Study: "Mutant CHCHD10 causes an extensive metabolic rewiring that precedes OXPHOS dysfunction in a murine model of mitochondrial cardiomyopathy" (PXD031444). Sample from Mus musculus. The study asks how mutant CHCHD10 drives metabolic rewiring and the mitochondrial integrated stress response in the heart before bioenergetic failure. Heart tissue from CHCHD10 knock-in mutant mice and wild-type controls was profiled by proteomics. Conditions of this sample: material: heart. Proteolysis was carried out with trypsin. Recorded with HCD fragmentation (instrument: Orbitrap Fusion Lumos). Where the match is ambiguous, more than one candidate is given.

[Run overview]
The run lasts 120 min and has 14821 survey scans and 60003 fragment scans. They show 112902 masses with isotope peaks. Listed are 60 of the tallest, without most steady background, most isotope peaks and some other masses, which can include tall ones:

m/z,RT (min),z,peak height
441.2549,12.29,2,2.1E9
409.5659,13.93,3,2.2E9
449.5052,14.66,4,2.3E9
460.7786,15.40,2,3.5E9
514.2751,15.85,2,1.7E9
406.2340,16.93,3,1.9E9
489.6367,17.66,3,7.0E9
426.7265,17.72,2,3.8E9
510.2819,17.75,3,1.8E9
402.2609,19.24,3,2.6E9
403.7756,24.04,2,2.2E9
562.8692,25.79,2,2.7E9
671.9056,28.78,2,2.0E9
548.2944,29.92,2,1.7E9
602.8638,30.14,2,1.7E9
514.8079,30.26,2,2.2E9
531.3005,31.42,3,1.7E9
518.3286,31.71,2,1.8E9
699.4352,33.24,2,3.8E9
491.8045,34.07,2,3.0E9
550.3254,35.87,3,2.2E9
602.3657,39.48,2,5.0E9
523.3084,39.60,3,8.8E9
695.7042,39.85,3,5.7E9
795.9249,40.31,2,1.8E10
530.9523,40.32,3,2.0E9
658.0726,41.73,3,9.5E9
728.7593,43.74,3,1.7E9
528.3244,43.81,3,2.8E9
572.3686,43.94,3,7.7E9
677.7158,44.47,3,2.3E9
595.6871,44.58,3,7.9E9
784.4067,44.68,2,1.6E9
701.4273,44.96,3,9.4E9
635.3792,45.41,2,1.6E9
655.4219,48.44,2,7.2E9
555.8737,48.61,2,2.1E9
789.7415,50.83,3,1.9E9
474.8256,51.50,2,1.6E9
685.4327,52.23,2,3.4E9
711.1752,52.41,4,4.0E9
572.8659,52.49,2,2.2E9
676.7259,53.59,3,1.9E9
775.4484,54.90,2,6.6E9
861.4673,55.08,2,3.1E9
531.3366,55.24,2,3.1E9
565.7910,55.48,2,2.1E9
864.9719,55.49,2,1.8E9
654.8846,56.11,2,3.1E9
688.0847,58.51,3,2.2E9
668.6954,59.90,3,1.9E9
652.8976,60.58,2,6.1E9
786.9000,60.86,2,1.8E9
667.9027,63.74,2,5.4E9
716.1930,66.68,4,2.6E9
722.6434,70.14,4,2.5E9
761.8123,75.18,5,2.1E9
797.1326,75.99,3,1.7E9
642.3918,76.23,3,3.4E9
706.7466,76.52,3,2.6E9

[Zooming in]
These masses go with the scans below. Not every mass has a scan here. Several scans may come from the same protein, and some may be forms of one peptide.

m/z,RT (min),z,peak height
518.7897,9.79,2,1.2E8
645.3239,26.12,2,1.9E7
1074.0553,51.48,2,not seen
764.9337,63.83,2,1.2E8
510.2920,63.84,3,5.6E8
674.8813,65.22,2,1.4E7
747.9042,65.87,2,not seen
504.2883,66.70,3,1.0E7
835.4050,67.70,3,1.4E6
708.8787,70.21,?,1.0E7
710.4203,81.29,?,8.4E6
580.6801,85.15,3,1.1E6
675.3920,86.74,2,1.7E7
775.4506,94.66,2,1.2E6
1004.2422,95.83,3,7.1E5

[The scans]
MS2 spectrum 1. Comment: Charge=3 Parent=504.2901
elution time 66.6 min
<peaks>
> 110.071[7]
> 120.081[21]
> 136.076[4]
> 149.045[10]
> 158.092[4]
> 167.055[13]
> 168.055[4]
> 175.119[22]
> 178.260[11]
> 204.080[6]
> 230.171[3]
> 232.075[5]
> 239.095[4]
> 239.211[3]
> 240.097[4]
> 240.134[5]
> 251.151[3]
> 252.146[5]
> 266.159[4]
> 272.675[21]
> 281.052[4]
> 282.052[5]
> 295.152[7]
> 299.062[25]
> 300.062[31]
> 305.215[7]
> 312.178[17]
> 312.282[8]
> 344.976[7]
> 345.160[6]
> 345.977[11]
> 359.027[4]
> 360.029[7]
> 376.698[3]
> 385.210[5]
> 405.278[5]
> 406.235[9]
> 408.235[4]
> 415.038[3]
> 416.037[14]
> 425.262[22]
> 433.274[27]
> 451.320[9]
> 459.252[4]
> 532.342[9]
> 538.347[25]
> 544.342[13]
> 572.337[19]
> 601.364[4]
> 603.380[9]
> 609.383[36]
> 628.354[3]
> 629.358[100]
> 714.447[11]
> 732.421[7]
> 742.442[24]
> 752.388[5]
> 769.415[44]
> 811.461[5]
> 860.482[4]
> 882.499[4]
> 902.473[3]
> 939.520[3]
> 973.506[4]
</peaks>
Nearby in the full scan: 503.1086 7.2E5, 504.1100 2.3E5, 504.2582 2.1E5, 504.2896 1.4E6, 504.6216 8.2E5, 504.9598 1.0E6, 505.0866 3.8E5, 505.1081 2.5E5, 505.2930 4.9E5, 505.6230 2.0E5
Peptide call: [+304.2071]-D[-18.0106]GLGLC[+57.0215]ALIHR
Probability: 90%
Marked peaks: Imm-H = 110.071, y1-NH3 = 158.092, y1 = 175.119, internal-C[+57.0215]A-CO = 204.080, internal-C[+57.0215]A = 232.075, internal-IH = 251.151, y2-NH3 = 295.152, tag ion = 305.215, y2 = 312.178, internal-LC[+57.0215]A = 345.160, y6-NH3^2 = 376.698, y6^2 = 385.210, y3-NH3 = 408.235, y3 = 425.262, b2 = 459.252, y4 = 538.347, a3 = 544.342, b3 = 572.337, a4 = 601.364, y5 = 609.383, b4 = 629.358, a5 = 714.447, b5 = 742.442, y6-NH3 = 752.388, y6 = 769.415, y7 = 882.499, b6 = 902.473, y8 = 939.520, b7 = 973.506

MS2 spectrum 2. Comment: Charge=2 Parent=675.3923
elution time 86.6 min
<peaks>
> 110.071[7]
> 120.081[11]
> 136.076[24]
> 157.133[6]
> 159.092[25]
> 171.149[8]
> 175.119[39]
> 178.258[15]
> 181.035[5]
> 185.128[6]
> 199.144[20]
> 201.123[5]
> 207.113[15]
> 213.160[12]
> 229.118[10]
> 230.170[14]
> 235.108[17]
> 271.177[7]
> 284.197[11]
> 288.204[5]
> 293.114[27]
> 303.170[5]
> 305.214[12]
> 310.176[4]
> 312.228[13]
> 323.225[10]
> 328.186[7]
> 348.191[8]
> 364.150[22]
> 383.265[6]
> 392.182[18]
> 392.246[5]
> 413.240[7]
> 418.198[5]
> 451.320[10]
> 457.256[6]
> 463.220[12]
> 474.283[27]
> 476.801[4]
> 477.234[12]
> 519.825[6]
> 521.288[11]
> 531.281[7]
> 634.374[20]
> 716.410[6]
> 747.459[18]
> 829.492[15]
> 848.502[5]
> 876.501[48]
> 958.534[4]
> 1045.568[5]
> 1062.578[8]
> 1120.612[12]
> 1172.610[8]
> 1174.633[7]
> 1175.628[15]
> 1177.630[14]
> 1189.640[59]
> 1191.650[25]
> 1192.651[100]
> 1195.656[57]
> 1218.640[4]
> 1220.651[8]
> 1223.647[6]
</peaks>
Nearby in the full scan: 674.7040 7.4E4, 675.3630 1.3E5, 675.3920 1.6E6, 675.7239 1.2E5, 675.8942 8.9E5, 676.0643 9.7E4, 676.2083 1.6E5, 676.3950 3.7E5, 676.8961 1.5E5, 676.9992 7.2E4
Peptide call: [+304.2071]-SELLEWIR
Probability: 99%
Marked peaks: Imm-W = 159.092, y1 = 175.119, y2-NH3 = 271.177, y2 = 288.204, tag ion = 305.214, b1 = 392.246, y3-NH3 = 457.256, y3 = 474.283, b2 = 521.288, b3 = 634.374, y5 = 716.410, b4 = 747.459, y6 = 829.492, a5 = 848.502, b5 = 876.501, y7 = 958.534, b6 = 1062.578

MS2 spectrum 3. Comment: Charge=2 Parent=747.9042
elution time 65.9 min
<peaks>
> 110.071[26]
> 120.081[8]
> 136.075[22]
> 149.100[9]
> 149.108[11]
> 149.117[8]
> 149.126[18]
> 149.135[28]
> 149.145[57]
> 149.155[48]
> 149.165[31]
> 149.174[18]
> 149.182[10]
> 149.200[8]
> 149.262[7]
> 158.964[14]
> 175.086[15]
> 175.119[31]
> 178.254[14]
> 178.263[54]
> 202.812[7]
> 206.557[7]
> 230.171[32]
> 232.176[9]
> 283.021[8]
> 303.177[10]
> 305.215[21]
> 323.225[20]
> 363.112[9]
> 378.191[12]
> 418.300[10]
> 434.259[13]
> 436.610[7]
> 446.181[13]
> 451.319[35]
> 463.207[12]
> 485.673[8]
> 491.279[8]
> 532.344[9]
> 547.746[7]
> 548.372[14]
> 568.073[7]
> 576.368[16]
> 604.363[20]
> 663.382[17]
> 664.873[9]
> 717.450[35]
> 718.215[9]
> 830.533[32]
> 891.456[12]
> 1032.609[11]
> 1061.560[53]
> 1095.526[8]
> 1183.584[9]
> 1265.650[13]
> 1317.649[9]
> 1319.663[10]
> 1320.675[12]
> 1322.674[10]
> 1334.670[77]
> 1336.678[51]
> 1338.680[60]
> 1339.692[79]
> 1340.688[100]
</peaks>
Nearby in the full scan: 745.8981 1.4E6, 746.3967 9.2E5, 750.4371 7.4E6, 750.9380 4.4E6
Peptide call: [+304.2071]-EGLLLW[+15.9949]C[+57.0215]QR
Probability: 90%
Marked peaks: y1 = 175.119, y2 = 303.177, tag ion = 305.215, b1 = 434.259, y3-NH3 = 446.181, y3 = 463.207, b2 = 491.279, a3 = 576.368, b3 = 604.363, b4 = 717.450, b5 = 830.533, y6 = 891.456, b6 = 1032.609, y8 = 1061.560

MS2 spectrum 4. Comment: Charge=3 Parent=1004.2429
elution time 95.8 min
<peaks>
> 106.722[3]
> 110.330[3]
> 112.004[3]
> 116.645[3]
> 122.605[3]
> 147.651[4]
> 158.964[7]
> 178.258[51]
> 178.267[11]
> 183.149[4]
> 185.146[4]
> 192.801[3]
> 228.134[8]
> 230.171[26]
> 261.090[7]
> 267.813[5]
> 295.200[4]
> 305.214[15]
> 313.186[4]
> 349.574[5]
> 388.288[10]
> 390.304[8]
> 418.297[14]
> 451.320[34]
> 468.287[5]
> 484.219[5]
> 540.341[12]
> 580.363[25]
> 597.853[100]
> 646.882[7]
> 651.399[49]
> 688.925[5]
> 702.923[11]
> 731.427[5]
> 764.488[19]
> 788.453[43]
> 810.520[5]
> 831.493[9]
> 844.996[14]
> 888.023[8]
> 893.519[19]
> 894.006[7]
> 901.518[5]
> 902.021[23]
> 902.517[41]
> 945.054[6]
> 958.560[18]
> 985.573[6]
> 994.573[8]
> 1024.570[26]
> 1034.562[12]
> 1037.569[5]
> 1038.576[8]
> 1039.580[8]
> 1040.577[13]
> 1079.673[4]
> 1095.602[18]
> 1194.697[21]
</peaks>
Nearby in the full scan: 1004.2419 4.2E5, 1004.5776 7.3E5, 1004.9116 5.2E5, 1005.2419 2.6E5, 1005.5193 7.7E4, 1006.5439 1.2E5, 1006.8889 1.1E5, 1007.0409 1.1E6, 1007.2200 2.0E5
Peptide call: [+304.2071]-LNK[+304.2071]DDPIGNINLAMEIAEK[+304.2071]
Probability: 99%
Marked peaks: internal-NI = 228.134, internal-ME = 261.090, tag ion = 305.214, a1 = 390.304, b1 = 418.297, y1 = 451.320, b4^2 = 540.341, y2 = 580.363, b5^2 = 597.853, y3 = 651.399, b7^2 = 702.923, b8^2 = 731.427, y4 = 764.488, b9^2 = 788.453, b10^2 = 844.996, y5 = 893.519, b11^2 = 902.021, b11^2 isotope = 902.517, b12^2 = 958.560, b13-NH3^2 = 985.573, y6 = 1024.570, b4 = 1079.673, y7 = 1095.602, b5 = 1194.697

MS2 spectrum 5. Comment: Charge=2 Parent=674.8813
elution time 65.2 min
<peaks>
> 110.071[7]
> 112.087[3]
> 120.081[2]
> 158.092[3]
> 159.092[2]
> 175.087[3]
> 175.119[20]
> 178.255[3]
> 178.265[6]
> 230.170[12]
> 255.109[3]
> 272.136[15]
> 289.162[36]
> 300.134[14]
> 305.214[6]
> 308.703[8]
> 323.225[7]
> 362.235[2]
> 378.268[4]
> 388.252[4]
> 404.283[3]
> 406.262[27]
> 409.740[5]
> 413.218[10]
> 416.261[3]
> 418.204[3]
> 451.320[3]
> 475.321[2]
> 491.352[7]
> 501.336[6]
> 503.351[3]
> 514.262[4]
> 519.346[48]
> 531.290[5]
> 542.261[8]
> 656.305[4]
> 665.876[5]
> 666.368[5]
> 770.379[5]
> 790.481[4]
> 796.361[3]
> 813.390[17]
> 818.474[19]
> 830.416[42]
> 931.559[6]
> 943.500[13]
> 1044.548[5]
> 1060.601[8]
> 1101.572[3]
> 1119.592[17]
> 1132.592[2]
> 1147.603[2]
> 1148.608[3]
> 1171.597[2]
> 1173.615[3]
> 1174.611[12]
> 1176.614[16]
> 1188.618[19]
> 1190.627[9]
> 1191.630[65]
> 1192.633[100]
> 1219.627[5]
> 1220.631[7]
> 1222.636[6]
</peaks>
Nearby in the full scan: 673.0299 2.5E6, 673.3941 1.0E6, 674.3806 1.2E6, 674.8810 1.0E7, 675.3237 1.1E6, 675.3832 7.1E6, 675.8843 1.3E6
Peptide call: [+304.2071]-TIPW[+15.9949]LENR
Probability: 70%
Not ruled out: [+304.2071]-TIP[+15.9949]WLENR (prob. 5%)
These differ only in where the modification sits.
Marked peaks for the leading candidate: Imm-R-NH3 = 112.087, y1-NH3 = 158.092, Imm-W = 159.092, y1 = 175.119, y2-NH3 = 272.136, y2 = 289.162, internal-PW[+15.9949] = 300.134, tag ion = 305.214, a1 = 378.268, b1 = 406.262, internal-IPW[+15.9949] = 413.218, y3 = 418.204, a2 = 491.352, b2-H2O = 501.336, y4-NH3 = 514.262, b2 = 519.346, y4 = 531.290, internal-PW[+15.9949]LE = 542.261, internal-PW[+15.9949]LEN = 656.305, precursor-H2O^2 = 665.876, precursor-NH3^2 = 666.368, a4 = 790.481, y6-NH3 = 813.390, b4 = 818.474, y6 = 830.416, b5 = 931.559, y7 = 943.500, b6 = 1060.601

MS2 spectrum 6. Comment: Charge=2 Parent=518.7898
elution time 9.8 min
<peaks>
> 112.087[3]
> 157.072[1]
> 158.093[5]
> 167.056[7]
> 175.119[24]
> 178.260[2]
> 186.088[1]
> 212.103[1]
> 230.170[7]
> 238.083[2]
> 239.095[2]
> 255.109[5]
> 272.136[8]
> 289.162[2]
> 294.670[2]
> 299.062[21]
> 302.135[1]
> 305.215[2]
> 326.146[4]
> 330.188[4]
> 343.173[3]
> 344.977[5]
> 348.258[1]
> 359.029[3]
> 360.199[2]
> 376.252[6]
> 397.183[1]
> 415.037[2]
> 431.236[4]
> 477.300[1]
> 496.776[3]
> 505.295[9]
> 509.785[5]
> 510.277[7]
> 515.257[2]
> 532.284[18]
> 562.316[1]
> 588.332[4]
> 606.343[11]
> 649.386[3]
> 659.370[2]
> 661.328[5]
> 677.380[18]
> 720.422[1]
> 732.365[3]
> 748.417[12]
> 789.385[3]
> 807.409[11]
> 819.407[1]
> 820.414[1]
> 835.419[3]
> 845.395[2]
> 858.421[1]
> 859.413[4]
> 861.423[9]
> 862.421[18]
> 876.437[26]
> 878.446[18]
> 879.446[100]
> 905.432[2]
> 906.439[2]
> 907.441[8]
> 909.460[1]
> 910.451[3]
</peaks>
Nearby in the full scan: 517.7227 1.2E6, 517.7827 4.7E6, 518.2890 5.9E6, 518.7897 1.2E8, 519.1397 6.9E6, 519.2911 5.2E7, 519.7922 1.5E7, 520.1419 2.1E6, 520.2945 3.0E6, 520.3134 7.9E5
Peptide call: [+304.2071]-AETAANR
Probability: 99%
Marked peaks: Imm-R-NH3 = 112.087, y1-NH3 = 158.093, y1 = 175.119, y2-NH3 = 272.136, y2 = 289.162, internal-ETA = 302.135, tag ion = 305.215, y3-NH3 = 343.173, a1 = 348.258, y3 = 360.199, b1 = 376.252, y4 = 431.236, a2 = 477.300, b2 = 505.295, precursor-H2O^2 = 509.785, precursor-NH3^2 = 510.277, y5-NH3 = 515.257, y5 = 532.284, b3-H2O = 588.332, b3 = 606.343, a4 = 649.386, b4-H2O = 659.370, y6 = 661.328, b4 = 677.380, a5 = 720.422, b5 = 748.417

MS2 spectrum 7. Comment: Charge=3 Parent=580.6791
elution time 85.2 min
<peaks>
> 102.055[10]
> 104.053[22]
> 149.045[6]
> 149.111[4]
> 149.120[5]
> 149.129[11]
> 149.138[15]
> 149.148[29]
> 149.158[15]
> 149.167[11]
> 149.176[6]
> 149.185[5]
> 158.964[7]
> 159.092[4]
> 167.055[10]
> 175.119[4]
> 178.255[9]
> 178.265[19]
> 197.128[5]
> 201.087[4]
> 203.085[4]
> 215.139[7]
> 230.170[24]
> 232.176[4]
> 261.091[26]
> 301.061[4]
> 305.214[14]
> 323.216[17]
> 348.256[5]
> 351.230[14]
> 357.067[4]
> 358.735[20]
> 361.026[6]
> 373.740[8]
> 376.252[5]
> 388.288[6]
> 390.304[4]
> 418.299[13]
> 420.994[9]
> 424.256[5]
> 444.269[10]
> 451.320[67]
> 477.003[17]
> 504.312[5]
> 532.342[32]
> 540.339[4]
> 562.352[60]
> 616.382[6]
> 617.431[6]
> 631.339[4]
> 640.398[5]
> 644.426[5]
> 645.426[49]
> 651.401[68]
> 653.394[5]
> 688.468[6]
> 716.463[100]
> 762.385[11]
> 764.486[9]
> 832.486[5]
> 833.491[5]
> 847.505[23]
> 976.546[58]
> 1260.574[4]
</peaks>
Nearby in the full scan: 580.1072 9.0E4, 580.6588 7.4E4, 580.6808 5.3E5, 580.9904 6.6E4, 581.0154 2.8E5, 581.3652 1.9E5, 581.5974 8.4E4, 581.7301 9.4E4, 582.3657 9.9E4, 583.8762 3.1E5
Relative to scan 4, this peptide measures about 1270.69 Da lighter. Recurring here: scan 4's b1, y1, y3 and y4.
Peptide call: [+304.2071]-INLAMEIAEK[+304.2071]
Probability: 99%
Marked peaks: Imm-E = 102.055, Imm-M = 104.053, internal-AE = 201.087, internal-AM = 203.085, internal-ME = 261.091, tag ion = 305.214, y4-H2O^2 = 373.740, a1 = 390.304, b1 = 418.299, y1 = 451.320, b2 = 532.342, y2-H2O = 562.352, a3 = 617.431, b3 = 645.426, y3 = 651.401, a4 = 688.468, b4 = 716.463, y4 = 764.486, b5 = 847.505, b6 = 976.546

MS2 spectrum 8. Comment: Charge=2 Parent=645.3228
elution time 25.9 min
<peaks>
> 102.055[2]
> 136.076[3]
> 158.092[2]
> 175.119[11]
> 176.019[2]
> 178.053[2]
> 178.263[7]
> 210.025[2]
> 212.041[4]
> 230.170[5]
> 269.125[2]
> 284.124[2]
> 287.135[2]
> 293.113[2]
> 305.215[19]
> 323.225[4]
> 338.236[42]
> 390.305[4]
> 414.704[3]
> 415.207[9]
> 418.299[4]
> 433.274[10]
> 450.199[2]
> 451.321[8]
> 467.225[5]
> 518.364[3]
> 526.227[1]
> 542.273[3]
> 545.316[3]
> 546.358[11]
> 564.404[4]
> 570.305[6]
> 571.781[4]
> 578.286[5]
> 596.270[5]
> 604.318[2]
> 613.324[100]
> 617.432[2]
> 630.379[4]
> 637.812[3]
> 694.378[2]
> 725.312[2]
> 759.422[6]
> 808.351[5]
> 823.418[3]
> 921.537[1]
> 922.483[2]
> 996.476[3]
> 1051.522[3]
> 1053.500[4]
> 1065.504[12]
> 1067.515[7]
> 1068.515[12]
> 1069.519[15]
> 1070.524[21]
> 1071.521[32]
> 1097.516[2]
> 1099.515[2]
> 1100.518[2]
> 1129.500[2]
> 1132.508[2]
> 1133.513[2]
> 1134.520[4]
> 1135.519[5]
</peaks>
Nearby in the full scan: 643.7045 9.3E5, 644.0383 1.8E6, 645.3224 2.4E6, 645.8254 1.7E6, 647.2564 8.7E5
Peptide call: [+304.2071]-LM[+15.9949]EEYER
Probability: 90%
Marked peaks: Imm-E = 102.055, Imm-Y = 136.076, y1-NH3 = 158.092, y1 = 175.119, y2-NH3 = 287.135, tag ion = 305.215, a1 = 390.305, b1 = 418.299, y3-NH3 = 450.199, y3 = 467.225, y4 = 596.270, precursor-CH4SO^2 = 613.324, b3-CH4SO = 630.379, b3 = 694.378, y5 = 725.312, b4-CH4SO = 759.422, y6-CH4SO = 808.351, b4 = 823.418, b5-CH4SO = 922.483, b6-CH4SO = 1051.522, b6-H2O = 1097.516

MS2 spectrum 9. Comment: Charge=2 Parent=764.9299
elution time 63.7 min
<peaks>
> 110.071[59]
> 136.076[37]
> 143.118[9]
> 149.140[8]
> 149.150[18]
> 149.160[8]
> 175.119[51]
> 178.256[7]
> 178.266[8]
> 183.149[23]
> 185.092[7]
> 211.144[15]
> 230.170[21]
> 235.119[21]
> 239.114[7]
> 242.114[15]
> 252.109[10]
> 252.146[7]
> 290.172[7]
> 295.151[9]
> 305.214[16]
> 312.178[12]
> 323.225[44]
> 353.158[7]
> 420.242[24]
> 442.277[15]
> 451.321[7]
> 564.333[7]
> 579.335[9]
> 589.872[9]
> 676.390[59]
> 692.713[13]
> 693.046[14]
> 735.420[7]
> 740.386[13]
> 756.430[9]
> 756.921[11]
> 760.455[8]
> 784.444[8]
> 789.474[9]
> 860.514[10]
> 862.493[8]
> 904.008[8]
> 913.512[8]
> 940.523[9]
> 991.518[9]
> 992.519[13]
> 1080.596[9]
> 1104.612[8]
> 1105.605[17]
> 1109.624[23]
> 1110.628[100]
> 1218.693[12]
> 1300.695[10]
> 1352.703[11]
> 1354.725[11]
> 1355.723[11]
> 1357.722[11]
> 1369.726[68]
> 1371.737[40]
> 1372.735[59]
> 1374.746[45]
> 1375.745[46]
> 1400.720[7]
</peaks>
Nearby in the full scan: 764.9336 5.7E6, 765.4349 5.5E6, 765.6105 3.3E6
Relative to scan 1, this peptide measures about 18.00 Da heavier. Recurring here: scan 1's y1 and y2. Moved by the same mass: that scan's b5 to 760.455, b7 to 991.518.
Peptide call: [+304.2071]-DGLGLC[+57.0215]ALIHR
Probability: 90%
Marked peaks: Imm-H = 110.071, y1 = 175.119, y2-NH3 = 295.151, tag ion = 305.214, y2 = 312.178, b1 = 420.242, precursor-NH3^2 = 756.430, b5 = 760.455, b7 = 991.518, b8 = 1104.612, y10 = 1109.624

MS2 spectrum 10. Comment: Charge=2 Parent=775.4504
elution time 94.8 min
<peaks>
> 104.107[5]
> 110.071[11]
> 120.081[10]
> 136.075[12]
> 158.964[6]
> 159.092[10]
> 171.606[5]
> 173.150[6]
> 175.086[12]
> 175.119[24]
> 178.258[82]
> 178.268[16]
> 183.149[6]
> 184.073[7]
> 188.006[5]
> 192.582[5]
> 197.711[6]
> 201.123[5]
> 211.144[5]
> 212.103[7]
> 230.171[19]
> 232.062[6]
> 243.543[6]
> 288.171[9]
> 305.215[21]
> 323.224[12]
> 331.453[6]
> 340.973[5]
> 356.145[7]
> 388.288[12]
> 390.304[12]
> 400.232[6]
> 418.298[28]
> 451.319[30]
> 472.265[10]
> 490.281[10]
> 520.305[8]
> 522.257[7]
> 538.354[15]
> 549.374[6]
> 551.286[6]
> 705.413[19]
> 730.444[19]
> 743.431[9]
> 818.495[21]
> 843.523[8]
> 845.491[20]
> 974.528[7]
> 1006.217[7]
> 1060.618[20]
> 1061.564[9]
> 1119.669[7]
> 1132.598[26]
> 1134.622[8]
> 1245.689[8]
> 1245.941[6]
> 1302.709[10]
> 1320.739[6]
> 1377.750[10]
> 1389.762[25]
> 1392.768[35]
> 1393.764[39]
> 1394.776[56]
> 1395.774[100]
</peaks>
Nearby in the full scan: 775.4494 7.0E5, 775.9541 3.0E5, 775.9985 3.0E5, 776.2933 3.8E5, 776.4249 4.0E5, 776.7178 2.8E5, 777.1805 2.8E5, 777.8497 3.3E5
Peptide call: [+304.2071]-LASELLEW[+15.9949]IR
Probability: 75%
Marked peaks: Imm-W = 159.092, y1 = 175.119, tag ion = 305.215, a1 = 390.304, b1 = 418.298, y3-H2O = 472.265, y3 = 490.281, b4 = 705.413, b5 = 818.495, y6 = 845.491, y7 = 974.528, b7 = 1060.618, y8 = 1061.564, y9 = 1132.598

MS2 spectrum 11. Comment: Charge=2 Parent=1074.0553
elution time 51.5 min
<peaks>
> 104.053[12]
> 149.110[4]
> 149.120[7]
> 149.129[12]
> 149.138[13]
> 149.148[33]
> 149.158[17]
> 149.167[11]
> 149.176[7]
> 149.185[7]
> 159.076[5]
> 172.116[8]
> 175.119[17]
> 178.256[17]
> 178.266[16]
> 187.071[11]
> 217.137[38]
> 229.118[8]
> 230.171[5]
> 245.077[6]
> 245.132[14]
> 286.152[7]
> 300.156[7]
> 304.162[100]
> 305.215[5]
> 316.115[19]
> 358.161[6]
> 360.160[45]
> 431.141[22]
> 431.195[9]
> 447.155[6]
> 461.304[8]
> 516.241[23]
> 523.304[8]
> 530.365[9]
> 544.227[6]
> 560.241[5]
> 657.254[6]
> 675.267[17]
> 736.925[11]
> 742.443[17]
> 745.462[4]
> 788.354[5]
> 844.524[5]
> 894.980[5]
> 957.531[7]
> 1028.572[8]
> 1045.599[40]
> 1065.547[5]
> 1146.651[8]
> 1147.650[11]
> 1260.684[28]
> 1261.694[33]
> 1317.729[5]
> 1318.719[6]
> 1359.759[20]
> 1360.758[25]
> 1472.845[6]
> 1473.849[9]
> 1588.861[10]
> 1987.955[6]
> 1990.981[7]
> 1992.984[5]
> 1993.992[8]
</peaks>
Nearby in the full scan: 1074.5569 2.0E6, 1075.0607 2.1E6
Peptide call: MLDAEDIVNTPK[+304.2071]PDER
Probability: 99%
Marked peaks: Imm-M = 104.053, internal-DA-CO = 159.076, y1 = 175.119, internal-DA = 187.071, a2 = 217.137, internal-LD = 229.118, internal-ED = 245.077, b2 = 245.132, y2-H2O = 286.152, internal-LDA = 300.156, y2 = 304.162, tag ion = 305.215, internal-DAE = 316.115, internal-EDI = 358.161, b3 = 360.160, internal-DAED = 431.141, b4 = 431.195, y4 = 516.241, internal-PK[+304.2071] = 530.365, b5 = 560.241, b6-H2O = 657.254, b6 = 675.267, y10^2 = 736.925, internal-PK[+304.2071]PD = 742.443, b7 = 788.354, y6-NH3 = 1028.572, y6 = 1045.599, precursor-NH3^2 = 1065.547, y7 = 1146.651, y7 isotope = 1147.650, y8 = 1260.684, y8 isotope = 1261.694, y9 = 1359.759, y9 isotope = 1360.758, y10 = 1472.845, y10 isotope = 1473.849

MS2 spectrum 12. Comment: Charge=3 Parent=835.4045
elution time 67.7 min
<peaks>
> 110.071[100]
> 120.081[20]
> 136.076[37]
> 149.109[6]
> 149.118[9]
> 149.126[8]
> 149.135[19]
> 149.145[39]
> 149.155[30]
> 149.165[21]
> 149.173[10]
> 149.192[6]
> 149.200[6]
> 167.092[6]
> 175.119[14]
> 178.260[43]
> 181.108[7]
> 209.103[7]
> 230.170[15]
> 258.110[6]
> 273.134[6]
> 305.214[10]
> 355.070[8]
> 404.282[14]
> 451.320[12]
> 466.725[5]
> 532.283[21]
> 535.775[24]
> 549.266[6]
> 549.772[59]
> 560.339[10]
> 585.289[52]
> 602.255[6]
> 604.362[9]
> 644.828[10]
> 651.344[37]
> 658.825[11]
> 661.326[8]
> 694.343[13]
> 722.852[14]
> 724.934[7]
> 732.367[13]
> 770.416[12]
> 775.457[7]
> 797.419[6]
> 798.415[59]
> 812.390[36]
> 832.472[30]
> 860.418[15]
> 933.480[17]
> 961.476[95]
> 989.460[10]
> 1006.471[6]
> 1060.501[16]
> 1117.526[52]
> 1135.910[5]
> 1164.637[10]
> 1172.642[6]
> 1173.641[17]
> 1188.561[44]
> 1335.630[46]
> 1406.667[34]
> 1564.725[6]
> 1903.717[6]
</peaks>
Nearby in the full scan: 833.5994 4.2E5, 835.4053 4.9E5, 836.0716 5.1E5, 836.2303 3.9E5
Compared with scan 6, this peptide measures about 1467.63 Da heavier. The peaks in common include that scan's y1, y5 and y6.
Peptide call: [+304.2071]-VSC[+57.0215]FYHAFAGAEQAETAANR
Probability: 99%
Marked peaks: Imm-H = 110.071, Imm-F = 120.081, Imm-Y = 136.076, y1 = 175.119, internal-HA-CO = 181.108, internal-HA = 209.103, internal-EQ = 258.110, tag ion = 305.214, b1 = 404.282, y5 = 532.283, b6^2 = 549.772, b7^2 = 585.289, b3 = 651.344, b8^2 = 658.825, y6 = 661.326, b9^2 = 694.343, b10^2 = 722.852, y7 = 732.367, a4 = 770.416, b4 = 798.415, y8 = 860.418, a5 = 933.480, b5 = 961.476, y9 = 989.460, y10 = 1060.501, y11 = 1117.526, y12 = 1188.561, y13 = 1335.630, y14 = 1406.667

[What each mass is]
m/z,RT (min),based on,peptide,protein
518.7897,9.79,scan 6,[+304.2071]-AETAANR,Actn2 (or a close relative)
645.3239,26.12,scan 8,[+304.2071]-LM[+15.9949]EEYER,Actn2
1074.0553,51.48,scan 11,MLDAEDIVNTPK[+304.2071]PDER,Actn2
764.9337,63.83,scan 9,[+304.2071]-DGLGLC[+57.0215]ALIHR,Actn2
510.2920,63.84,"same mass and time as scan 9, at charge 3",[+304.2071]-DGLGLC[+57.0215]ALIHR,Actn2
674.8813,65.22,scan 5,[+304.2071]-TIPW[+15.9949]LENR (uncertain),"Actn2 (or a close relative), if the peptide is right"
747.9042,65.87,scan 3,[+304.2071]-EGLLLW[+15.9949]C[+57.0215]QR,Actn2 (or a close relative)
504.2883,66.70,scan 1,[+304.2071]-D[-18.0106]GLGLC[+57.0215]ALIHR,Actn2
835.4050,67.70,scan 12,[+304.2071]-VSC[+57.0215]FYHAFAGAEQAETAANR,Actn2 (or a close relative)
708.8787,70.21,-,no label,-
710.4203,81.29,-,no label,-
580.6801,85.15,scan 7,[+304.2071]-INLAMEIAEK[+304.2071],Actn2
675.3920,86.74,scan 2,[+304.2071]-SELLEWIR,Actn2 (or a close relative)
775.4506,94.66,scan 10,[+304.2071]-LASELLEW[+15.9949]IR (uncertain),"Actn2 (or a close relative), if the peptide is right"
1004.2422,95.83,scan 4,[+304.2071]-LNK[+304.2071]DDPIGNINLAMEIAEK[+304.2071],Actn2

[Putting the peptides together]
- Scans 1, 2, 3, 4, 6, 7, 8, 9, 11 and 12: 9 peptides of Alpha-actinin-2 (Actn2, Q9JI91). These scans cover residues 155-163, 182-192, 203-221, 228-243, 249-268, 282-288 and 291-298 of its 894 residues. 4 of the peptides could also come from a close relative. Scans 5 and 10 may belong here too.